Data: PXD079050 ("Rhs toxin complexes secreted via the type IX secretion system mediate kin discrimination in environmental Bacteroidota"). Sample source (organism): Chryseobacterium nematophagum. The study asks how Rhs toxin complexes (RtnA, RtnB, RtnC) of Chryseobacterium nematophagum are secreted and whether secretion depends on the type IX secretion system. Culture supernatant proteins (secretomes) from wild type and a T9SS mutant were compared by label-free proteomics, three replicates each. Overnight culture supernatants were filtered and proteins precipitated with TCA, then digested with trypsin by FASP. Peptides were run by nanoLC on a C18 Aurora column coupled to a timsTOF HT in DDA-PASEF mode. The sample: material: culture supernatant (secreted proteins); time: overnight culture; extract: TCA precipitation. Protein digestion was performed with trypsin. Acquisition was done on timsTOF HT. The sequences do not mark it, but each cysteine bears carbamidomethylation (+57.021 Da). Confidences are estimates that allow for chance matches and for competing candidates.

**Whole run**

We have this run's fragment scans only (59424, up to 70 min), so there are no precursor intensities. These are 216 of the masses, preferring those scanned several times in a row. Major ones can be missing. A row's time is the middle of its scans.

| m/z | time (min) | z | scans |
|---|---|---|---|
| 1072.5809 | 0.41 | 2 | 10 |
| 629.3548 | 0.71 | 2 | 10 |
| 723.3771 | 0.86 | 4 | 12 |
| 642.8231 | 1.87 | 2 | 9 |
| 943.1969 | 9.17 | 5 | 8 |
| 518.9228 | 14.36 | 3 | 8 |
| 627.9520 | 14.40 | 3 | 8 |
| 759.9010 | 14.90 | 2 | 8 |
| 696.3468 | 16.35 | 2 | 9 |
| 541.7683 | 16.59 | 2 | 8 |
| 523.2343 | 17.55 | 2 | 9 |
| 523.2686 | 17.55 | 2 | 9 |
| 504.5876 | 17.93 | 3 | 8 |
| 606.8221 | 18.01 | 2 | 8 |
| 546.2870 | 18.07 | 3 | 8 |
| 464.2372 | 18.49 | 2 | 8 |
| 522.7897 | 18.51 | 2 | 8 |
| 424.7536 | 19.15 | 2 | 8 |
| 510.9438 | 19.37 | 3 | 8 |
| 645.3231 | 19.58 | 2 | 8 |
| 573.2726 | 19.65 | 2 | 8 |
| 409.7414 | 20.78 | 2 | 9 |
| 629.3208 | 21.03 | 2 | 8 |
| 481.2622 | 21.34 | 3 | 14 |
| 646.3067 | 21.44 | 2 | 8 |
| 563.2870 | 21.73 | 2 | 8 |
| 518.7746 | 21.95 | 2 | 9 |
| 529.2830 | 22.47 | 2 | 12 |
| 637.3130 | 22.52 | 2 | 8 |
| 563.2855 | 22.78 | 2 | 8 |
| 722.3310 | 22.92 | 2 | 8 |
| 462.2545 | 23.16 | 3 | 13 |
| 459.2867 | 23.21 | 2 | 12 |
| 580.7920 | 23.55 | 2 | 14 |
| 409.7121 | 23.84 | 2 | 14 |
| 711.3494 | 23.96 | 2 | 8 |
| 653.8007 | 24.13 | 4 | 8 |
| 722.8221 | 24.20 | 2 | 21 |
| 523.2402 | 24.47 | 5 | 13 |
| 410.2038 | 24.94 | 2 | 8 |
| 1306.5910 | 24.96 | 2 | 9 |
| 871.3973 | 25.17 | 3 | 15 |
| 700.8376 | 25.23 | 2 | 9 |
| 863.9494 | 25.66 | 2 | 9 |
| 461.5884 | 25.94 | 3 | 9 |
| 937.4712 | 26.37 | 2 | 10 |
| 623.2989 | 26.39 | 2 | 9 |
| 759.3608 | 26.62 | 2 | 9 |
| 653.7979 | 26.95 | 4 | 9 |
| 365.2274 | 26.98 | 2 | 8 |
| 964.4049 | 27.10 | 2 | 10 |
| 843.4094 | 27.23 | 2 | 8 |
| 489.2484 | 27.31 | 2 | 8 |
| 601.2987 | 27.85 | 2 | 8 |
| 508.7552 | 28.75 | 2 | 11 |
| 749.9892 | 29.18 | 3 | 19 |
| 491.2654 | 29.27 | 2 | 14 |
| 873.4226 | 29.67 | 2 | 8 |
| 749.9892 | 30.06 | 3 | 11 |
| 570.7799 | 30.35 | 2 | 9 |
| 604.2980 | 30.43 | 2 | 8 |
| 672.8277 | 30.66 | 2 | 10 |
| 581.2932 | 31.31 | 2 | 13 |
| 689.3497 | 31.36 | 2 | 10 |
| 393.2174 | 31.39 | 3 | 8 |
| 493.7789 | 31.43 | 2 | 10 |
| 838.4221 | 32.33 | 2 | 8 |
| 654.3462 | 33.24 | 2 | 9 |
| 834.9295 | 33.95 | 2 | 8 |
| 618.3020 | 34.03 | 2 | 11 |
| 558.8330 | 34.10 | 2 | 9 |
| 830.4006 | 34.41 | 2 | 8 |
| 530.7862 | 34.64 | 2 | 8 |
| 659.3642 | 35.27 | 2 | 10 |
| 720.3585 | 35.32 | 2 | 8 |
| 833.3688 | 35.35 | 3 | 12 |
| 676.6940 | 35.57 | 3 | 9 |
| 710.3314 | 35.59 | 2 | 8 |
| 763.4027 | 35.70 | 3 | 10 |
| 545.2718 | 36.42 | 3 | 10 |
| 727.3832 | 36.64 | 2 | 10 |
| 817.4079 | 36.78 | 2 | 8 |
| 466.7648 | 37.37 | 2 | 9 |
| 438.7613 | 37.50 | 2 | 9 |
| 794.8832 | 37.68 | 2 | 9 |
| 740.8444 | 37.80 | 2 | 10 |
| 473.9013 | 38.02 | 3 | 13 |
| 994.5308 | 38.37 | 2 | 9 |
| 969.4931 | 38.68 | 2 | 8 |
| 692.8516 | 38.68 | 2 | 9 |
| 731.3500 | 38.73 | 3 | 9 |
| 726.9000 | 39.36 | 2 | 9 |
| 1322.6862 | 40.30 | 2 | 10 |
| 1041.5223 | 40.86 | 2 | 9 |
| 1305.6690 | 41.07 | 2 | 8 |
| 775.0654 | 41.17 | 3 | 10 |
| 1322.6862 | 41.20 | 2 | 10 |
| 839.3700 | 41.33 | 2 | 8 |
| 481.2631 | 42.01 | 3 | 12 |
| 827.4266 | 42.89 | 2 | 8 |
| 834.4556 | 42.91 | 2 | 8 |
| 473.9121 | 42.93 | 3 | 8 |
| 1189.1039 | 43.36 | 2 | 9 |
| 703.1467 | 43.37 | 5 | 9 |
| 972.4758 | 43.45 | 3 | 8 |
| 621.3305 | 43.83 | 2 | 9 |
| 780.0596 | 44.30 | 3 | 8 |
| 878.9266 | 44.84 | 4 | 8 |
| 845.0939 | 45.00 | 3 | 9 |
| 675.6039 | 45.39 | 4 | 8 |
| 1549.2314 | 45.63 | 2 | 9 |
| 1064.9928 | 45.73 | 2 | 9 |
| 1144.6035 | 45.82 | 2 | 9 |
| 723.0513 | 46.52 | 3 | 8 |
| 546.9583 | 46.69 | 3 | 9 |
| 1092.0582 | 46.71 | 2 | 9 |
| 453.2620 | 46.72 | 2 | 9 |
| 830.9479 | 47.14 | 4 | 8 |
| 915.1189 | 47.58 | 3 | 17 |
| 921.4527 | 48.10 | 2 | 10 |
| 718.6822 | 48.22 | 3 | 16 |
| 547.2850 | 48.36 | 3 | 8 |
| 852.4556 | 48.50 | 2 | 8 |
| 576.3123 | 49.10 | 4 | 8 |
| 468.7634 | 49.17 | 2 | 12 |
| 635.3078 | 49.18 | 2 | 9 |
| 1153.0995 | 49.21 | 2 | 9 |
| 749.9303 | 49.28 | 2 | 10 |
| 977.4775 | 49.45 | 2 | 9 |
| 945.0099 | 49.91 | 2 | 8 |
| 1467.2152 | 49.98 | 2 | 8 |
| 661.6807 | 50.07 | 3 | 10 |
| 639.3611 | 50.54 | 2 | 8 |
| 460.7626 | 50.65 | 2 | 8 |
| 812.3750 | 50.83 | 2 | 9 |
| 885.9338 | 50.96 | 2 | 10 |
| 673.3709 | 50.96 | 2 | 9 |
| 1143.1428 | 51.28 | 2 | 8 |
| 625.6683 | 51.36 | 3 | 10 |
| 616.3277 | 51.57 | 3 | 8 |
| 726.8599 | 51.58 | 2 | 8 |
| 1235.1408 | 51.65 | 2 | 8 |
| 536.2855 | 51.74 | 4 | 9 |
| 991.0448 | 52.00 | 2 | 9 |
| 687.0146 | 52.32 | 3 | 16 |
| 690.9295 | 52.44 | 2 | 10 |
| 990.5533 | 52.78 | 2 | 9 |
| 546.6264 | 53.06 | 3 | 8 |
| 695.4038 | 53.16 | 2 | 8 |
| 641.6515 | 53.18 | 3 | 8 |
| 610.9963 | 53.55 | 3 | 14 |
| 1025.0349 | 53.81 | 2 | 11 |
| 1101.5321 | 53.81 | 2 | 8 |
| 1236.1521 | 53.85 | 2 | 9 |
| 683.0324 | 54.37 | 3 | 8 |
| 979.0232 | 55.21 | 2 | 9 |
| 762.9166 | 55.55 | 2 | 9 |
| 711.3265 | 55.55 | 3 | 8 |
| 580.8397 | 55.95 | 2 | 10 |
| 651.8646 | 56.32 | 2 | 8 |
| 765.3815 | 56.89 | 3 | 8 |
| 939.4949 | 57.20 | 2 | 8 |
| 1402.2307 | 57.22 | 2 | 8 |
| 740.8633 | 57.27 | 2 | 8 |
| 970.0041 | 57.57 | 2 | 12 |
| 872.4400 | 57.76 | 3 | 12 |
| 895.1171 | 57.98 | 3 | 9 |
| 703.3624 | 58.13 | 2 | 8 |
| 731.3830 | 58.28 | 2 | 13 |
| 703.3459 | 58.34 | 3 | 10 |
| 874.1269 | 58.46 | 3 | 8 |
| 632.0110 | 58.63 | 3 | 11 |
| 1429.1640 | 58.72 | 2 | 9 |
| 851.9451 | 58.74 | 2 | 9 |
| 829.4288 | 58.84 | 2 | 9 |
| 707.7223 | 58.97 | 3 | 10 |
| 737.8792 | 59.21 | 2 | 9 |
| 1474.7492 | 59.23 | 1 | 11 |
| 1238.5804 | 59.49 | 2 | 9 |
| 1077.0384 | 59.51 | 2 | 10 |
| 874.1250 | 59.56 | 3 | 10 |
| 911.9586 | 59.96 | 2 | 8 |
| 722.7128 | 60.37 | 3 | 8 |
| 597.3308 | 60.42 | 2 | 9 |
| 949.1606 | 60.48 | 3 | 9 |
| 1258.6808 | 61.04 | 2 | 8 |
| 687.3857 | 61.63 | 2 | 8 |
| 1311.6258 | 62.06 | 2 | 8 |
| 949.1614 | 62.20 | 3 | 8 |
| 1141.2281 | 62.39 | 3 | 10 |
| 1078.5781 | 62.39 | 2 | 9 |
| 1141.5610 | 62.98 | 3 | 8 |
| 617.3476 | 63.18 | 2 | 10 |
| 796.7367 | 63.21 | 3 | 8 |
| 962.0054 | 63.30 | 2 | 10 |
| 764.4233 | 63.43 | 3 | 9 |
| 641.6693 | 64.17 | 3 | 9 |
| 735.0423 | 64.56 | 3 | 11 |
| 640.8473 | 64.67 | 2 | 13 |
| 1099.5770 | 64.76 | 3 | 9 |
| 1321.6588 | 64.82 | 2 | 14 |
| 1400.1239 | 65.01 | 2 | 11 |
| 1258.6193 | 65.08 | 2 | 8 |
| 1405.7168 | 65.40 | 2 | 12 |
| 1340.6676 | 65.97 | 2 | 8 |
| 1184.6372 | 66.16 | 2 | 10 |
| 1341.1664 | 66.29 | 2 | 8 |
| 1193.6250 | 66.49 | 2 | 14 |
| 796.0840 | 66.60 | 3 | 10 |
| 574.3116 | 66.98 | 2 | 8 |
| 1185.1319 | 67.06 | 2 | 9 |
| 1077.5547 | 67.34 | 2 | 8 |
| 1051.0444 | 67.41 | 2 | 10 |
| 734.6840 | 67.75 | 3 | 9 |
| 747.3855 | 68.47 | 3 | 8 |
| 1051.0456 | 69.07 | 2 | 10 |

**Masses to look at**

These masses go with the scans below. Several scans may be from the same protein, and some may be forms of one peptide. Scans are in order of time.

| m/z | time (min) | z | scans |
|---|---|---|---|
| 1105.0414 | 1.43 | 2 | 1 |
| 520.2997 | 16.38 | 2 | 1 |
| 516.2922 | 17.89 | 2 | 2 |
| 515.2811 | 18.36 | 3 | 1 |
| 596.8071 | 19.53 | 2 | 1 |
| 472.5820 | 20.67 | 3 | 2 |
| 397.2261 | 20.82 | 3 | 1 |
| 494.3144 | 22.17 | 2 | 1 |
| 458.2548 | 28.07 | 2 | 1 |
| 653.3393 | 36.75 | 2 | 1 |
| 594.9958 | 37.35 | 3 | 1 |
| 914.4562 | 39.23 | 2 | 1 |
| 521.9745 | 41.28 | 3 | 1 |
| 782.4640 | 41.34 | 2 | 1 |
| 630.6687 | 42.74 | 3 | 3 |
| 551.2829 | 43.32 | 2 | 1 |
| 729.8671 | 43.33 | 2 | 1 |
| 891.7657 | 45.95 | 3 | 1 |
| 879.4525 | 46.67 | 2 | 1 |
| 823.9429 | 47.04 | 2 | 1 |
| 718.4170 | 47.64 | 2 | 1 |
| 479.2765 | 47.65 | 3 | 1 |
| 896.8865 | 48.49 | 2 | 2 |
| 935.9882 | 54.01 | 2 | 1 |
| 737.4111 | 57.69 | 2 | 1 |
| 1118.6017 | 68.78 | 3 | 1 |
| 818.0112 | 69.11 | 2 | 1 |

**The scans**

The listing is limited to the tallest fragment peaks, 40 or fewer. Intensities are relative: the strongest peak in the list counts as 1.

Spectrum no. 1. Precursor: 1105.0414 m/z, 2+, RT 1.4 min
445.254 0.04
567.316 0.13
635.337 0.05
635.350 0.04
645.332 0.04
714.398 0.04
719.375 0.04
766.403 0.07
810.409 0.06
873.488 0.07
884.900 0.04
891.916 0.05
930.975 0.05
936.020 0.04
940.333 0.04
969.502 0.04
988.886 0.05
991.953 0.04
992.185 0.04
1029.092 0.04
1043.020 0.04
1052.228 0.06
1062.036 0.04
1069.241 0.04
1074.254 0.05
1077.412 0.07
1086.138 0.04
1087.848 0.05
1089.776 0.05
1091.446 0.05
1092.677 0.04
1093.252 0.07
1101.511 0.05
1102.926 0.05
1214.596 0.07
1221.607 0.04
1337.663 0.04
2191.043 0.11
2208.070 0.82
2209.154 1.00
Best match: VQLFFMNN(+0.98)GDAQYLSIYGK
Certainty: tentative, 45%
Alternatives: VQLFFMN(+0.98)NGDAQYLSIYGK - doubtful, 10%
Source protein: General stress protein (D1632_11195, A0A3M7LBM6), if the peptide is right
Explained peaks, taking the likeliest candidate: 567.316: y5, 635.350: b5, 766.403: b6, 1214.596: y11

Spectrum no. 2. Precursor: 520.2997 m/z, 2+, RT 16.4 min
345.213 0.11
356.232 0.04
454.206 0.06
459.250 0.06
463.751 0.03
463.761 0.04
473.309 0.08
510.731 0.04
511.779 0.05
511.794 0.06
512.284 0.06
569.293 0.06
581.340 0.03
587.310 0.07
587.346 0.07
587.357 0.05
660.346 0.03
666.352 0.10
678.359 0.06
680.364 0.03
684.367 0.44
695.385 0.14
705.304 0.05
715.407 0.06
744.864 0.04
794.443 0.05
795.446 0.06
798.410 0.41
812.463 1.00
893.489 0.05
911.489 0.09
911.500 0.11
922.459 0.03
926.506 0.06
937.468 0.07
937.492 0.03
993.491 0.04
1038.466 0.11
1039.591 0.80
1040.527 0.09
Best match: KINPQNPTK
Certainty: confident, 99%
Alternatives: -
Source protein: Uncharacterized protein (D1632_15290, A0A3M7L829)
Explained peaks: 345.213: y3, 356.232: b3, 454.206: NPQN internal, 459.250: y4, 511.779: precursor-NH3^2+, 512.284: precursor-NH3^2+ M+1, 569.293: y5-H2O, 581.340: b5, 587.310: y5, 666.352: y6-H2O, 678.359: b6-NH3, 684.367: y6, 695.385: b6, 798.410: y7, 893.489: b8, 911.500: y8, 1039.591: precursor

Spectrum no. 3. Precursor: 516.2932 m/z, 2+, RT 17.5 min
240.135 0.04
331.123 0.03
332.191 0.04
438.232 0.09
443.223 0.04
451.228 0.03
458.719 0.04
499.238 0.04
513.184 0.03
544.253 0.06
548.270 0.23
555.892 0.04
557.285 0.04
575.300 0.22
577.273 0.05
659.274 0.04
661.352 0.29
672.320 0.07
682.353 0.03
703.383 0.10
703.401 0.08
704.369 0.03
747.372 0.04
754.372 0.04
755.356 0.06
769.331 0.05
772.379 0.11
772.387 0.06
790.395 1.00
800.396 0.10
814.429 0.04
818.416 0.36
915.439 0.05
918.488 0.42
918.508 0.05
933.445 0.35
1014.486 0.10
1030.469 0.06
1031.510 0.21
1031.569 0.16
Best match: IKELSENAK
Certainty: confident, 99%
Alternatives: -
Source protein: General stress protein (D1632_11195, A0A3M7LBM6)
Explained peaks: 331.123: SEN internal, 332.191: y3, 443.223: y4-H2O, 548.270: y5, 661.352: y6, 772.387: y7-H2O, 790.395: y7, 814.429: b7, 918.488: y8, 1031.569: precursor

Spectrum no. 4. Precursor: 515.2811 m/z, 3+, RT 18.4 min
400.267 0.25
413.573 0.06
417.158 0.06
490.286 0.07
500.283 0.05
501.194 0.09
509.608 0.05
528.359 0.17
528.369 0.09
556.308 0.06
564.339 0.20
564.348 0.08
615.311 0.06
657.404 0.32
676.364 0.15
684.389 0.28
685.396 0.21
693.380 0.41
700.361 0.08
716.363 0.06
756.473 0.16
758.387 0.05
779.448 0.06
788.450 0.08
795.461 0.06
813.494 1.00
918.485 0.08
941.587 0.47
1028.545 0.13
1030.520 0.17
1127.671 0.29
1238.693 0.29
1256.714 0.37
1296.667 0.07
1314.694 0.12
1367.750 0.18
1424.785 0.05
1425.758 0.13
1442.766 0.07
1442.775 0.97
Best match: TGEEWKGVEKPRK
Certainty: confident, 99%
Alternatives: -
Source protein: Uncharacterized protein (D1632_15290, A0A3M7L829)
Explained peaks: 400.267: y3, 417.158: b4, 509.608: precursor-NH3^3+, 528.359: y4, 564.339: y9^2+, 657.404: y5, 693.380: y11^2+, 756.473: y6, 813.494: y7, 941.587: y8, 1127.671: y9, 1238.693: y10-H2O, 1256.714: y10, 1367.750: y11-H2O, 1425.758: y12-NH3, 1442.775: y12

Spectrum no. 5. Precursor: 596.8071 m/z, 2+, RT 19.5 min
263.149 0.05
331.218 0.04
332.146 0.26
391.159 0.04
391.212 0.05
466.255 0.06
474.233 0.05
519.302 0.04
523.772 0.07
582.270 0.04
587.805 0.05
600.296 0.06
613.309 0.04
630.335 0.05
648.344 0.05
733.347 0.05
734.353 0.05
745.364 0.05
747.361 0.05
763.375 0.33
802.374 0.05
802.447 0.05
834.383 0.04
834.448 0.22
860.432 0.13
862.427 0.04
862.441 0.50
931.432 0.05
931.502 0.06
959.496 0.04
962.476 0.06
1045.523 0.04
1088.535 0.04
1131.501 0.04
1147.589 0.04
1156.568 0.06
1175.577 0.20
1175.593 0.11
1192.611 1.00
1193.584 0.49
Best match: NFEIKDDRR
Certainty: fairly confident, 90%
Alternatives: -
Source protein: General stress protein (D1632_11195, A0A3M7LBM6)
Explained peaks: 331.218: y2, 391.159: b3, 466.255: y7^2+, 587.805: precursor-H2O^2+, 747.361: b6, 802.447: y6, 931.502: y7

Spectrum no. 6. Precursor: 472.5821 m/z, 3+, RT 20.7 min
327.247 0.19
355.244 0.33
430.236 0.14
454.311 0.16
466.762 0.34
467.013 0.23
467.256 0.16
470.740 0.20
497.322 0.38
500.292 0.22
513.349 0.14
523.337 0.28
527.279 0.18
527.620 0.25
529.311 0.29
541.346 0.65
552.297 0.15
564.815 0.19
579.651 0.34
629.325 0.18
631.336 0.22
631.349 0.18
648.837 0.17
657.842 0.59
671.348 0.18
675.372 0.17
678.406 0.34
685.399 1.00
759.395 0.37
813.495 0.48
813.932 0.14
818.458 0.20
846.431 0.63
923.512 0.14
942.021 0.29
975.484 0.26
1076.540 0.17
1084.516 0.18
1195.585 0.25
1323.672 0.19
Against scan 4, the neutral mass is about 128.10 Da lighter. Shifted by that mass, divided by the ion's charge: that scan's y5 to 529.311 (y4 here), y7 to 685.399 (y6 here), y8 to 813.495 (y7 here), y9^2+ to 500.292 (y8^2+ here), y11^2+ to 629.325 (y10^2+ here).
Best match: TGEEWKGVEKPR
Certainty: confident, 99%
Alternatives: -
Source protein: Uncharacterized protein (D1632_15290, A0A3M7L829)
Explained peaks: 500.292: y8^2+, 529.311: y4, 564.815: y9^2+, 629.325: y10^2+, 648.837: y11-H2O^2+, 657.842: y11^2+, 685.399: y6, 813.495: y7

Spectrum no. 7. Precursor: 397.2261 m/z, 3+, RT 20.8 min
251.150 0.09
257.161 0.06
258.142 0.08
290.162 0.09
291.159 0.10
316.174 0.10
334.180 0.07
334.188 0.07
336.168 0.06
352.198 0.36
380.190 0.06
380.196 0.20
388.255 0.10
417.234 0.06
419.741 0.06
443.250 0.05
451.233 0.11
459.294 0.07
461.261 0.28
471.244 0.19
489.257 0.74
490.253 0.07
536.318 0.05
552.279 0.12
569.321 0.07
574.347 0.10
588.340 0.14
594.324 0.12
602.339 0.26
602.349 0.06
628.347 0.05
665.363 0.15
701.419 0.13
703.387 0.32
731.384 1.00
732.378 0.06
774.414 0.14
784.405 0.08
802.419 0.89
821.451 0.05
Best match: HLTHLEAIQK
Certainty: confident, 99%
Alternatives: -
Source protein: General stress protein (D1632_11195, A0A3M7LBM6)
Explained peaks: 251.150: b2, 257.161: y2-H2O, 258.142: y2-NH3, 334.188: b3-H2O, 352.198: b3, 380.190: HLE internal, 388.255: y3, 419.741: y7^2+, 451.233: HLEA internal, 459.294: y4, 461.261: y8-H2O^2+, 471.244: b4-H2O, 489.257: b4, 574.347: a5, 588.340: y5, 602.339: b5, 701.419: y6, 703.387: a6, 731.384: b6, 784.405: b7-H2O, 802.419: b7, 821.451: y7-NH3

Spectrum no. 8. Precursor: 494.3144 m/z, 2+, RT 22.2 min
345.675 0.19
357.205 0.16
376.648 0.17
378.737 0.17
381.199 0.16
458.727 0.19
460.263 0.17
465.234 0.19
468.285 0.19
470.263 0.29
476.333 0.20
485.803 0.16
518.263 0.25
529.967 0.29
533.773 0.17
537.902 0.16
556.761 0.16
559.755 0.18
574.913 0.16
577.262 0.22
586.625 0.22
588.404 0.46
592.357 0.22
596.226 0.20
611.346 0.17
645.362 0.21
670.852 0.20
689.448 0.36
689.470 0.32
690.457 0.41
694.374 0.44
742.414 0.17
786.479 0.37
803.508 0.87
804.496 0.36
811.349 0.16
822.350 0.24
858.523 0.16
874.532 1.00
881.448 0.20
Best match: IANTLSIKK
Certainty: confident, 99%
Alternatives: -
Source protein: tRNA (guanine-N(1)-)-methyltransferase (trmD, A0A3M7L7M2)
Explained peaks: 485.803: precursor-NH3^2+, 588.404: y5, 689.448: y6, 786.479: y7-NH3, 803.508: y7, 874.532: y8

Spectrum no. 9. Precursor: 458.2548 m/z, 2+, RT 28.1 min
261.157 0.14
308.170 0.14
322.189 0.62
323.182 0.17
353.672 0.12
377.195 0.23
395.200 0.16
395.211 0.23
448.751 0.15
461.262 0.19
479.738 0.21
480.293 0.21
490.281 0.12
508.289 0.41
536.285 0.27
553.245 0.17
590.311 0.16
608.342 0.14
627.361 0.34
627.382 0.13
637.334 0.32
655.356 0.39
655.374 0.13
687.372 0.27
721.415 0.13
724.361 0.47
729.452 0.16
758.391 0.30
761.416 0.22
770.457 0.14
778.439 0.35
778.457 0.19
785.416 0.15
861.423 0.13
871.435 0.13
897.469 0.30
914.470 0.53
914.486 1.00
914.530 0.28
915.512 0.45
Best match: HGISIFNK
Certainty: confident, 99%
Alternatives: -
Source protein: DUF4268 domain-containing protein (D1632_13185, A0A3M7L7H9)
Explained peaks: 261.157: y2, 308.170: b3, 377.195: b4-H2O, 395.200: b4, 480.293: a5, 490.281: b5-H2O, 508.289: b5, 608.342: y5, 627.361: a6, 637.334: b6-H2O, 655.356: b6, 721.415: y6, 761.416: y7-NH3, 778.439: y7

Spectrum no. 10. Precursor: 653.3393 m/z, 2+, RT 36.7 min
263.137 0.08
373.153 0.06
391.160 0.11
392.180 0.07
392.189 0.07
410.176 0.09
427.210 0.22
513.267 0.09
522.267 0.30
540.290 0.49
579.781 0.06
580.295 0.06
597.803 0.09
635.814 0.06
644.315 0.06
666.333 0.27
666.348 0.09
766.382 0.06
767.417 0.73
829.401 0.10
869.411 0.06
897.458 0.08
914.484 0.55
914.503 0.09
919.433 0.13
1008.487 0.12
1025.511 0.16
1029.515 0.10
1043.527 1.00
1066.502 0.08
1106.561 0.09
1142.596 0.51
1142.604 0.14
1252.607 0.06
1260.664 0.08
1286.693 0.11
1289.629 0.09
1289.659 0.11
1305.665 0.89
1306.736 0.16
Best match: YVEFNLIHDR
Certainty: confident, 99%
Alternatives: -
Source protein: coproporphyrinogen oxidase (D1632_01570, A0A3M7LDT3)
Explained peaks: 263.137: b2, 373.153: EFN-H2O internal, 391.160: EFN internal, 392.180: b3, 410.176: y3-NH3, 427.210: y3, 513.267: y8-H2O^2+, 522.267: y8^2+, 540.290: y4, 766.382: b6, 767.417: y6, 897.458: y7-NH3, 914.484: y7, 1025.511: y8-H2O, 1043.527: y8, 1142.596: y9, 1305.665: precursor

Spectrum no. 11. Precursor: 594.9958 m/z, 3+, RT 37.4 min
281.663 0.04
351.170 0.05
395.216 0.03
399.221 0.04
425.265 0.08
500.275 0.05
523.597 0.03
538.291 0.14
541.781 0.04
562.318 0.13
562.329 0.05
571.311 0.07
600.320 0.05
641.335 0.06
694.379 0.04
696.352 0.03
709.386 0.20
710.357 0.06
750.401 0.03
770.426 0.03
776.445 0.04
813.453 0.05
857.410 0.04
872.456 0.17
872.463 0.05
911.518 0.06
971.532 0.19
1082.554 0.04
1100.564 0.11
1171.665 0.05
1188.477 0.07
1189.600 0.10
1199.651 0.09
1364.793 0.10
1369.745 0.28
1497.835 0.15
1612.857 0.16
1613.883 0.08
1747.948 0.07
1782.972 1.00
Best match: AVDKGLVEVYFHHLR
Certainty: confident, 99%
Alternatives: -
Source protein: tRNA (guanine-N(1)-)-methyltransferase (trmD, A0A3M7L7M2)
Explained peaks: 281.663: y4^2+, 425.265: y3, 538.291: y13^3+, 541.781: y8-H2O^2+, 562.318: y4, 571.311: y14^3+, 600.320: y9^2+, 709.386: y5, 872.456: y6, 911.518: b9, 971.532: y7, 1082.554: y8-H2O, 1100.564: y8, 1199.651: y9, 1369.745: y11, 1497.835: y12, 1612.857: y13, 1782.972: precursor

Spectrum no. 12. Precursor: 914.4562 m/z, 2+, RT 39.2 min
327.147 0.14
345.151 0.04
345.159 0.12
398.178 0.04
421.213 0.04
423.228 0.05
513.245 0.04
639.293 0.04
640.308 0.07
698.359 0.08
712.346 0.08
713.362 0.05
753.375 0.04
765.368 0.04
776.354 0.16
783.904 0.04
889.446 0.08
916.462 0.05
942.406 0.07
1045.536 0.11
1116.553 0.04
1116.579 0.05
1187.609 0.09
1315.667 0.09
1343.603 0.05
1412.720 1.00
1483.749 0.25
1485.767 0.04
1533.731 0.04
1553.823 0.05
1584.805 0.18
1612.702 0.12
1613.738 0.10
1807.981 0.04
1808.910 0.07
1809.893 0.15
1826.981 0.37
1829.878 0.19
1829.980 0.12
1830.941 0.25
Best match: GWTAPQAAGVIHTDFEK
Certainty: confident, 99%
Alternatives: -
Source protein: Ribosome-binding ATPase YchF (ychF, A0A3M7TI02)
Explained peaks: 327.147: b3-H2O, 345.159: b3, 398.178: b4-H2O, 423.228: y3, 513.245: b5, 639.293: y5, 698.359: y13-NH3^2+, 712.346: b7, 765.368: b8-H2O, 776.354: y6, 783.904: y15-H2O^2+, 889.446: y7, 1045.536: y9, 1116.579: y10, 1187.609: y11, 1315.667: y12, 1412.720: y13, 1483.749: y14, 1584.805: y15

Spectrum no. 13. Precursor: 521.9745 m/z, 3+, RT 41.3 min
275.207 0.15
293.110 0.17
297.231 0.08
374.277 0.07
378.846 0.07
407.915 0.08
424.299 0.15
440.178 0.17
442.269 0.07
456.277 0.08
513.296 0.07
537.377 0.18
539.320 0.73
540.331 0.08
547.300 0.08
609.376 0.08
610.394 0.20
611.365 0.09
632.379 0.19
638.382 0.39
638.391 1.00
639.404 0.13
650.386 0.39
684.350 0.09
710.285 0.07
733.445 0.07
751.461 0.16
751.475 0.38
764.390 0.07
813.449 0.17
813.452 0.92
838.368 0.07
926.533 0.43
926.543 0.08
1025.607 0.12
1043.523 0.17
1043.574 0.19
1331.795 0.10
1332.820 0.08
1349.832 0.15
Best match: DVKPVVLYEFVKK
Certainty: confident, 99%
Alternatives: -
Source protein: Uncharacterized protein (D1632_15290, A0A3M7L829)
Explained peaks: 275.207: y2, 374.277: y3, 407.915: y10^3+, 513.296: y8^2+, 539.320: b5, 610.394: a6, 611.365: y10^2+, 632.379: y5-H2O, 638.391: b6, 650.386: y5, 751.475: b7, 813.452: y6, 926.533: y7, 1025.607: y8, 1043.574: b9, 1331.795: y11-H2O, 1349.832: y11

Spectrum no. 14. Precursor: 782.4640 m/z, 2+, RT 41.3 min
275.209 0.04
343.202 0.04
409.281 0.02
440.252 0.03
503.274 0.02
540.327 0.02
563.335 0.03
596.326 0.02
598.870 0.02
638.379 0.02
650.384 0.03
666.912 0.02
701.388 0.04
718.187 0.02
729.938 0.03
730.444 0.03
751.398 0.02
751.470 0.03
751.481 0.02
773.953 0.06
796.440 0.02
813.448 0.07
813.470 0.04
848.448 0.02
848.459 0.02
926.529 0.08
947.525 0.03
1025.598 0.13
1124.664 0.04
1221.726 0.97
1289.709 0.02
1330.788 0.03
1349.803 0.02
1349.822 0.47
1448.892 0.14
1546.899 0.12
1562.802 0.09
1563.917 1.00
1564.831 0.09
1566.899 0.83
Same neutral mass as scan 13, in a different charge state and at about the same time. Shared peaks include that scan's b6, b7, y2, y5, y6, y7, y8 and y11.
Best match: DVKPVVLYEFVKK
Certainty: confident, 99%
Alternatives: -
Source protein: Uncharacterized protein (D1632_15290, A0A3M7L829)
Explained peaks: 275.209: y2, 343.202: b3, 409.281: PVVL internal, 440.252: b4, 638.379: b6, 650.384: y5, 666.912: y11-NH3^2+, 701.388: PVVLYE internal, 751.470: b7, 773.953: precursor-NH3^2+, 796.440: y6-NH3, 813.448: y6, 926.529: y7, 1025.598: y8, 1124.664: y9, 1221.726: y10, 1289.709: b11, 1349.822: y11, 1448.892: y12, 1563.917: precursor

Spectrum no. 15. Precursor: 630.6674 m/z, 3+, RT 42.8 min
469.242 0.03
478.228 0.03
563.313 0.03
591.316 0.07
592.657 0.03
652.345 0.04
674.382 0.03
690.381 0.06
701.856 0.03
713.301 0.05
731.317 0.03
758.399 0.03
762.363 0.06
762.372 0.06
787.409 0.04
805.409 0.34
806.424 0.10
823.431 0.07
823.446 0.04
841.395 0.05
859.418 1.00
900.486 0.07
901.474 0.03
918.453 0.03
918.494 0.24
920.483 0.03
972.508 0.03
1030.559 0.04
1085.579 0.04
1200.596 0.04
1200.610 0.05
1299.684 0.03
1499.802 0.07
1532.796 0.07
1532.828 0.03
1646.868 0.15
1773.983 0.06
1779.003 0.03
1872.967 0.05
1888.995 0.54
Best match: DKFSIVDIIPNEKEDK
Certainty: confident, 99%
Alternatives: -
Source protein: Uncharacterized protein (D1632_15290, A0A3M7L829)
Explained peaks: 469.242: PNEK internal, 478.228: b4, 591.316: b5, 690.381: b6, 762.363: y6, 787.409: b7-H2O, 805.409: b7, 806.424: b14-NH3^2+, 841.395: y7-H2O, 859.418: y7, 900.486: b8-H2O, 901.474: b8-NH3, 918.494: b8, 972.508: y8, 1085.579: y9, 1200.610: y10, 1299.684: y11, 1499.802: b13, 1646.868: y14

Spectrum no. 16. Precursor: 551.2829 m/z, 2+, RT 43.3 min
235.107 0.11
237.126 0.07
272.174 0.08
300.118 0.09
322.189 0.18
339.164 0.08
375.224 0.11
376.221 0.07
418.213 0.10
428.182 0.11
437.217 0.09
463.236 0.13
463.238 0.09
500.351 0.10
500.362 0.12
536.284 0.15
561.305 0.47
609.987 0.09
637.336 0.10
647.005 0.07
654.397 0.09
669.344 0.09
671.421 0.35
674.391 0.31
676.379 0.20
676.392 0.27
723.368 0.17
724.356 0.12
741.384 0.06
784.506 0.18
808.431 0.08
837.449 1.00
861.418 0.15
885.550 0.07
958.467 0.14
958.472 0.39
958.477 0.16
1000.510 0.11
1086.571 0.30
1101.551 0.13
Best match: TYYLWIDK
Certainty: confident, 99%
Alternatives: -
Source protein: Uncharacterized protein (D1632_15290, A0A3M7L829)
Explained peaks: 237.126: a2, 375.224: y3, 428.182: b3, 463.236: YLW internal, 561.305: y4, 674.391: y5, 837.449: y6, 1000.510: y7

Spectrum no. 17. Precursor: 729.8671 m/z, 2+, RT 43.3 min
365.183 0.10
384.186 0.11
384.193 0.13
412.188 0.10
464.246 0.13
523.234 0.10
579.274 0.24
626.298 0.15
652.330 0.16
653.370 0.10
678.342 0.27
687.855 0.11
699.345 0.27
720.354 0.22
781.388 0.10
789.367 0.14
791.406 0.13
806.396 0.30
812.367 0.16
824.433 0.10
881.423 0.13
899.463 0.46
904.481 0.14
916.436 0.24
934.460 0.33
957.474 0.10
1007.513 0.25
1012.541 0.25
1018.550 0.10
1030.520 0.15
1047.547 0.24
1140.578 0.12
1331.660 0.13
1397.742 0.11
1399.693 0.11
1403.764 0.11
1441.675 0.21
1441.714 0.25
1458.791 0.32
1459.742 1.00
Best match: ETSELSLNQYFK
Certainty: leaning, 80%
Alternatives: -
Source protein: Uncharacterized protein (D1632_15290, A0A3M7L829), if the peptide is right
Explained peaks: 699.345: y5, 899.463: y7, 1012.541: y8

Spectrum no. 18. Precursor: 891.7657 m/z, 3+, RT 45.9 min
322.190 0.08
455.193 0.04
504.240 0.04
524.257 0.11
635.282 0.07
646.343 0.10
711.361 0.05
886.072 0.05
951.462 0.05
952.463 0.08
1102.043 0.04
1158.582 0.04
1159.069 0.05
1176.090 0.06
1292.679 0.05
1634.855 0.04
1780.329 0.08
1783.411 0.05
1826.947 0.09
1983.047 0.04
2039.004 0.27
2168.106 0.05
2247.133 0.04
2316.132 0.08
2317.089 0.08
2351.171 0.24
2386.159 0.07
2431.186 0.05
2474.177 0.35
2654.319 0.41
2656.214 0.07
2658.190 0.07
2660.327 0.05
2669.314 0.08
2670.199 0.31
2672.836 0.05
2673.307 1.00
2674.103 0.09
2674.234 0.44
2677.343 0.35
Best match: AQSANYPFCTIEPNLGTVSVPDHR
Certainty: fairly confident, 90%
Alternatives: -
Source protein: Ribosome-binding ATPase YchF (ychF, A0A3M7TI02)
Explained peaks: 455.193: b5-NH3, 524.257: y4, 635.282: b6, 646.343: y12^2+, 1634.855: y15, 2039.004: y18, 2316.132: y20, 2474.177: y22

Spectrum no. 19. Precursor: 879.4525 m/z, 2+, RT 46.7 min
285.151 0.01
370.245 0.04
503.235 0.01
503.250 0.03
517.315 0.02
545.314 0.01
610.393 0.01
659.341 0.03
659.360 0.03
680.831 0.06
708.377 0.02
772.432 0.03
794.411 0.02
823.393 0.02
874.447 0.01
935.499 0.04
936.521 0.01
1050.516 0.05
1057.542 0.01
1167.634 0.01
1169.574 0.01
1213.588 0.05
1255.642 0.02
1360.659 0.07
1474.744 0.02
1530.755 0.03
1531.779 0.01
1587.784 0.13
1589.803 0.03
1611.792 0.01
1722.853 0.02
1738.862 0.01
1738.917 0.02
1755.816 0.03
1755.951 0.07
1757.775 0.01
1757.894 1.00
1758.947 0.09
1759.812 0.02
Best match: GIGGIFYDYIRPDSGK
Certainty: confident, 99%
Alternatives: -
Source protein: coproporphyrinogen oxidase (D1632_01570, A0A3M7LDT3)
Explained peaks: 285.151: b4, 503.250: y5, 517.315: a6, 545.314: b6, 659.341: y6, 680.831: y11^2+, 708.377: b7, 772.432: y7, 823.393: b8, 935.499: y8, 1050.516: y9, 1213.588: y10, 1255.642: b11, 1360.659: y11, 1530.755: y13, 1587.784: y14, 1611.792: b15, 1757.894: precursor

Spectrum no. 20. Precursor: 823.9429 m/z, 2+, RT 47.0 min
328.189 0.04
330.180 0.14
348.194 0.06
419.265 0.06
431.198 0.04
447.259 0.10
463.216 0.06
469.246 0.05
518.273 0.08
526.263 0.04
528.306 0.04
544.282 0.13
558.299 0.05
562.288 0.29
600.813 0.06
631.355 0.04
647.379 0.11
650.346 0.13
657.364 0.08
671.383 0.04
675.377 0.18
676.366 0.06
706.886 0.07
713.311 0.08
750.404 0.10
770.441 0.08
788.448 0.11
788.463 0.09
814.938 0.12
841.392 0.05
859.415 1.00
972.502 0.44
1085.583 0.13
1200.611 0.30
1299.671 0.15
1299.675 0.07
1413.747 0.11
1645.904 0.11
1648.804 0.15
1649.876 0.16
Relative to scan 15, the neutral mass is about 243.11 Da lighter. Recurring here: scan 15's y7, y8, y9, y10 and y11. Shifted by that mass: that scan's b7 to 562.288 (b5 here), b8 to 675.377 (b6 here).
Best match: FSIVDIIPNEKEDK
Certainty: confident, 99%
Alternatives: -
Source protein: Uncharacterized protein (D1632_15290, A0A3M7L829)
Explained peaks: 328.189: IVD internal, 330.180: b3-H2O, 348.194: b3, 419.265: a4, 447.259: b4, 544.282: b5-H2O, 562.288: b5, 600.813: y10^2+, 647.379: a6, 650.346: y11^2+, 657.364: b6-H2O, 675.377: b6, 706.886: y12^2+, 713.311: PNEKED internal, 750.404: y13^2+, 770.441: b7-H2O, 788.448: b7, 814.938: precursor-H2O^2+, 841.392: y7-H2O, 859.415: y7, 972.502: y8, 1085.583: y9, 1200.611: y10, 1299.675: y11

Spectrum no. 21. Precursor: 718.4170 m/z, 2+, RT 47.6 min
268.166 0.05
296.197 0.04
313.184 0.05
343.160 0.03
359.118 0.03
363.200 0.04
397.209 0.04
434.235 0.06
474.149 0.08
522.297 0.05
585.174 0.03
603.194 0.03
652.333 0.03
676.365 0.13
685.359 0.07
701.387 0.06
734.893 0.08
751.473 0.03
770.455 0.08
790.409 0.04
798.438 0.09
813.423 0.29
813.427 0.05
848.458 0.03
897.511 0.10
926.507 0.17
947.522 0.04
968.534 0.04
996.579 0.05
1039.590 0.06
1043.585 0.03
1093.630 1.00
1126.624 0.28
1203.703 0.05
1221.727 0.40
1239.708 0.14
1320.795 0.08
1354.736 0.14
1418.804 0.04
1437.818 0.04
Compared with scan 13, the neutral mass is about 128.08 Da lighter. The peaks in common include scan 13's b7 and b9. Shifted by that mass: scan 13's y5 to 522.297 (y4 here), y6 to 685.359 (y5 here), y7 to 798.438 (y6 here), y8 to 897.511 (y7 here), y11 to 1221.727 (y10 here).
Best match: DVKPVVLYEFVK
Certainty: confident, 99%
Alternatives: -
Source protein: Uncharacterized protein (D1632_15290, A0A3M7L829)
Explained peaks: 296.197: PVV internal, 522.297: y4, 685.359: y5, 701.387: PVVLYE internal, 751.473: b7, 798.438: y6, 897.511: y7, 996.579: y8, 1043.585: b9, 1093.630: y9, 1221.727: y10, 1320.795: y11

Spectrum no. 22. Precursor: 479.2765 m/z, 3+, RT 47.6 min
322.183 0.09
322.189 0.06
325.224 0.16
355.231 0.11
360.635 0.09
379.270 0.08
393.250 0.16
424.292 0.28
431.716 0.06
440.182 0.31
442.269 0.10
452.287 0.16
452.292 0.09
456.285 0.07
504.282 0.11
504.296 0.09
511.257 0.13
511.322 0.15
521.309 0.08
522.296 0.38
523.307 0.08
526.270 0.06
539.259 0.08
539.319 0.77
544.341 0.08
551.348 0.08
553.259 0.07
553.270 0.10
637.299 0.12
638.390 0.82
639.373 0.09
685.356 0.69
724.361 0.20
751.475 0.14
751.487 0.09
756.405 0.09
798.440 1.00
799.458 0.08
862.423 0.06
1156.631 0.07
Same neutral mass as scan 21, at another charge and at about the same time. Shared peaks include that scan's b7, y4, y5 and y6.
Best match: DVKPVVLYEFVK
Certainty: fairly confident, 90%
Alternatives: -
Source protein: Uncharacterized protein (D1632_15290, A0A3M7L829)
Explained peaks: 325.224: VKP internal, 393.250: y3, 424.292: VKPV internal, 440.182: YEF internal, 504.282: y4-H2O, 511.322: a5, 521.309: b5-H2O, 522.296: y4, 539.319: b5, 553.270: LYEF internal, 638.390: b6, 685.356: y5, 751.475: b7, 798.440: y6

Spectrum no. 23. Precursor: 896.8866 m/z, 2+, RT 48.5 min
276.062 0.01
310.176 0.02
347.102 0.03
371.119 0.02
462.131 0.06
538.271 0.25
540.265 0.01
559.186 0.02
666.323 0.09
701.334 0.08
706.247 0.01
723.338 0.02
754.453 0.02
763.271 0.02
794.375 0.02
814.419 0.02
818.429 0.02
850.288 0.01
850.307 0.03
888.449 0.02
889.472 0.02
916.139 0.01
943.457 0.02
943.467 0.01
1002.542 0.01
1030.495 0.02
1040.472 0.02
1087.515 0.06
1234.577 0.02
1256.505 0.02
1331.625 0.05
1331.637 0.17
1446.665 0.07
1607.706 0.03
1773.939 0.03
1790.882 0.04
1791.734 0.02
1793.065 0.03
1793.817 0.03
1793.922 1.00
Best match: DACDPFGSELYPMYK
Certainty: confident, 99%
Alternatives: -
Source protein: coproporphyrinogen oxidase (D1632_01570, A0A3M7LDT3)
Explained peaks: 310.176: y2, 347.102: b3, 462.131: b4, 538.271: y4, 559.186: b5, 666.323: y11^2+, 701.334: y5, 706.247: b6, 763.271: b7, 814.419: y6, 850.307: b8, 943.457: y7, 1030.495: y8, 1087.515: y9, 1234.577: y10, 1331.637: y11, 1446.665: y12

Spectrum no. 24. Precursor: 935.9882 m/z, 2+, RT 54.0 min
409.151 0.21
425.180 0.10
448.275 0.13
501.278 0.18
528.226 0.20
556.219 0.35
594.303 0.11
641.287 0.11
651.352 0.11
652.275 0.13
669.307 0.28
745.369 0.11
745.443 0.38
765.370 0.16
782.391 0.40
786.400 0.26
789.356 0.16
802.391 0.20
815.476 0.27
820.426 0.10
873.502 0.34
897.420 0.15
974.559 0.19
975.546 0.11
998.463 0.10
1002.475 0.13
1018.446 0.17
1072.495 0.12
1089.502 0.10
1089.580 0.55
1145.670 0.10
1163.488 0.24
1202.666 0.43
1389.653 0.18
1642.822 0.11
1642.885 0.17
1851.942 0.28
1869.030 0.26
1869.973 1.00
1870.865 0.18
Best match: MYNFLLDTGAPTVISTK
Certainty: confident, 99%
Alternatives: -
Source protein: Aspartyl protease (D1632_09795, A0A3M7LBH0)
Explained peaks: 409.151: b3, 425.180: YNF internal, 448.275: y4, 528.226: a4, 556.219: b4, 652.275: b5-NH3, 669.307: b5, 745.443: y7, 765.370: b6-NH3, 782.391: b6, 873.502: y9, 897.420: b7, 974.559: y10, 998.463: b8, 1089.580: y11, 1202.666: y12

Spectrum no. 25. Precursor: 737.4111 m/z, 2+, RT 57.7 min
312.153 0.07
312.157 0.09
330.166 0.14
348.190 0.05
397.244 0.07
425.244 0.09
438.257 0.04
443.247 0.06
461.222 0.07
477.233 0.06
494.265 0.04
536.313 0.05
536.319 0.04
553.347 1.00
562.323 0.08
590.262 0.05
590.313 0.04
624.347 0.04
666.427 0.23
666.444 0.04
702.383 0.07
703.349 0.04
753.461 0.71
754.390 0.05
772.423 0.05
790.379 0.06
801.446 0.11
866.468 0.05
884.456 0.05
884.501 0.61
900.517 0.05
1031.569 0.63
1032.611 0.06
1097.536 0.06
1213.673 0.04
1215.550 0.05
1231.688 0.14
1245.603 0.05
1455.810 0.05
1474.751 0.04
Best match: IESIFMSLPPIAR
Certainty: confident, 99%
Alternatives: -
Source protein: coproporphyrinogen oxidase (D1632_01570, A0A3M7LDT3)
Explained peaks: 312.157: b3-H2O, 330.166: b3, 348.190: SIF internal, 425.244: b4-H2O, 443.247: b4, 477.233: ESIF internal, 536.319: y5-NH3, 553.347: y5, 562.323: a5, 590.313: b5, 666.427: y6, 703.349: b6-H2O, 753.461: y7, 790.379: b7-H2O, 884.501: y8, 1031.569: y9, 1213.673: y11-H2O, 1231.688: y11

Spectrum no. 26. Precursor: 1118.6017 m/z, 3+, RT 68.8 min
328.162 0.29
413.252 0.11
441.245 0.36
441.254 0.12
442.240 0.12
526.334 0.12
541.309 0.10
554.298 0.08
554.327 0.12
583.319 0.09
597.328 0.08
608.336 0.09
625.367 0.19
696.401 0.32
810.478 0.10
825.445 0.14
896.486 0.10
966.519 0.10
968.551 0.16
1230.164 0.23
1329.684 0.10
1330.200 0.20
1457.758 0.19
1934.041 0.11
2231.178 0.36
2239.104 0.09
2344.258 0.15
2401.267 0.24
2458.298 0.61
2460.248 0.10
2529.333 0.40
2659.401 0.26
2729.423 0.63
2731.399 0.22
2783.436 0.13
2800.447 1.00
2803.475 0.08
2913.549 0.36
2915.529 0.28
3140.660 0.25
Best match: NVNIIAAEAGGLGIESGQSAATTFLGTLGVLHGSK
Certainty: fairly confident, 90%
Alternatives: -
Source protein: Tryptophan synthase beta chain (trpB, A0A3M7TJA0)
Explained peaks: 328.162: b3, 413.252: a4, 441.245: b4, 526.334: a5, 541.309: y5, 554.327: b5, 608.336: b6-NH3, 625.367: b6, 696.401: b7, 810.478: y8, 825.445: b8, 896.486: b9, 966.519: y20^2+, 968.551: y10, 1329.684: y28^2+, 2231.178: y23, 2344.258: y24, 2401.267: y25, 2458.298: y26, 2529.333: y27, 2729.423: y29, 2783.436: y30-NH3, 2800.447: y30, 2913.549: y31, 3140.660: y33

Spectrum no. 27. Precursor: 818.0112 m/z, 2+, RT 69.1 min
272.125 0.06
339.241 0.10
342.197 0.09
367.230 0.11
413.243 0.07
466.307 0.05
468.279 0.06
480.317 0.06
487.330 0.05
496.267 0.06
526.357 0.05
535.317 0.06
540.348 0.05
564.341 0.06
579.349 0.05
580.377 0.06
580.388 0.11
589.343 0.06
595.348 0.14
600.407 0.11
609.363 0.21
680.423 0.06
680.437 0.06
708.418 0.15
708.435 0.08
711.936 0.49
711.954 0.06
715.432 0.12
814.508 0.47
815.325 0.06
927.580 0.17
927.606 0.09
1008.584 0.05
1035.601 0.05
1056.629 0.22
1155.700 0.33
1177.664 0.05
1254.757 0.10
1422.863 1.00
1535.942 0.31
Best match: VLPAVVEIVDIAGLVK
Certainty: confident, 99%
Alternatives: -
Source protein: Ribosome-binding ATPase YchF (ychF, A0A3M7TI02)
Explained peaks: 480.317: b5, 487.330: y5, 600.407: y6, 609.363: PAVVEI internal, 680.437: a7, 708.435: b7, 711.936: y14^2+, 715.432: y7, 814.508: y8, 927.580: y9, 1035.601: b10, 1056.629: y10, 1155.700: y11, 1254.757: y12, 1422.863: y14, 1535.942: y15

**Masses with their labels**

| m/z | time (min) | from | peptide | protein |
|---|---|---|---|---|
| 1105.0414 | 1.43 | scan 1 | VQLFFMNN(+0.98)GDAQYLSIYGK (only a guess) | General stress protein (A0A3M7LBM6), if the peptide is right |
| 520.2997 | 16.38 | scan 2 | KINPQNPTK | Uncharacterized protein (A0A3M7L829) |
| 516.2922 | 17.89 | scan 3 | IKELSENAK | General stress protein (A0A3M7LBM6) |
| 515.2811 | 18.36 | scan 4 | TGEEWKGVEKPRK | Uncharacterized protein (A0A3M7L829) |
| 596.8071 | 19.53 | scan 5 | NFEIKDDRR | General stress protein (A0A3M7LBM6) |
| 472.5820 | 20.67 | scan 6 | TGEEWKGVEKPR | Uncharacterized protein (A0A3M7L829) |
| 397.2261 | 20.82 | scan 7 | HLTHLEAIQK | General stress protein (A0A3M7LBM6) |
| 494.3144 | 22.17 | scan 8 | IANTLSIKK | trmD |
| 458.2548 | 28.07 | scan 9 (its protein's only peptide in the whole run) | HGISIFNK | DUF4268 domain-containing protein (A0A3M7L7H9) (rests on one peptide) |
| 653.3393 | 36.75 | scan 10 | YVEFNLIHDR | coproporphyrinogen oxidase (A0A3M7LDT3) |
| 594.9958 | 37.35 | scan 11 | AVDKGLVEVYFHHLR | trmD |
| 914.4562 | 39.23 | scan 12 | GWTAPQAAGVIHTDFEK | ychF |
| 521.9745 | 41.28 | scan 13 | DVKPVVLYEFVKK | Uncharacterized protein (A0A3M7L829) |
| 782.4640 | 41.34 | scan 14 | DVKPVVLYEFVKK | Uncharacterized protein (A0A3M7L829) |
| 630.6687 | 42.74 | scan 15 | DKFSIVDIIPNEKEDK | Uncharacterized protein (A0A3M7L829) |
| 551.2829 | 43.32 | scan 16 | TYYLWIDK | Uncharacterized protein (A0A3M7L829) |
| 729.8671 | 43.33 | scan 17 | ETSELSLNQYFK (uncertain) | Uncharacterized protein (A0A3M7L829), if the peptide is right |
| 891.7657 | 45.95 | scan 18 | AQSANYPFCTIEPNLGTVSVPDHR | ychF |
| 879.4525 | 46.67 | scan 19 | GIGGIFYDYIRPDSGK | coproporphyrinogen oxidase (A0A3M7LDT3) |
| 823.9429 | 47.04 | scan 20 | FSIVDIIPNEKEDK | Uncharacterized protein (A0A3M7L829) |
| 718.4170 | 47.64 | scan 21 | DVKPVVLYEFVK | Uncharacterized protein (A0A3M7L829) |
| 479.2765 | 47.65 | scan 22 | DVKPVVLYEFVK | Uncharacterized protein (A0A3M7L829) |
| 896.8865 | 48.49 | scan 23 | DACDPFGSELYPMYK | coproporphyrinogen oxidase (A0A3M7LDT3) |
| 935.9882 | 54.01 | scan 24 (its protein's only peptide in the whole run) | MYNFLLDTGAPTVISTK | Aspartyl protease (A0A3M7LBH0) (rests on one peptide) |
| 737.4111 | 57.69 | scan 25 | IESIFMSLPPIAR | coproporphyrinogen oxidase (A0A3M7LDT3) |
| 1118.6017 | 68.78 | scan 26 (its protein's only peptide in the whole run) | NVNIIAAEAGGLGIESGQSAATTFLGTLGVLHGSK | trpB (rests on one peptide) |
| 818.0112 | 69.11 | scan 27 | VLPAVVEIVDIAGLVK | ychF |

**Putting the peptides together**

- Scans 2, 4, 6, 13, 14, 15, 16, 20, 21 and 22: 8 peptides of Uncharacterized protein (D1632_15290, A0A3M7L829). These scans cover residues 68-88, 167-174, 177-192 and 258-270 of its 270 residues. Scan 17 may belong here too.
- Scans 3, 5 and 7: 3 peptides of General stress protein (D1632_11195, A0A3M7LBM6). These scans cover residues 5-23 and 63-71 of its 168 residues. Scan 1 may belong here too.
- Scans 8 and 11: 2 peptides of tRNA (guanine-N(1)-)-methyltransferase (trmD, A0A3M7L7M2). These scans cover residues 25-39 and 97-105 of its 223 residues.
- Scans 10, 19, 23 and 25: 4 peptides of coproporphyrinogen oxidase (D1632_01570, A0A3M7LDT3). These scans cover residues 149-163, 181-196, 243-252 and 264-276 of its 304 residues.
- Scans 12, 18 and 27: 3 peptides of Ribosome-binding ATPase YchF (ychF, A0A3M7TI02). These scans cover residues 25-48, 61-76 and 298-314 of its 363 residues.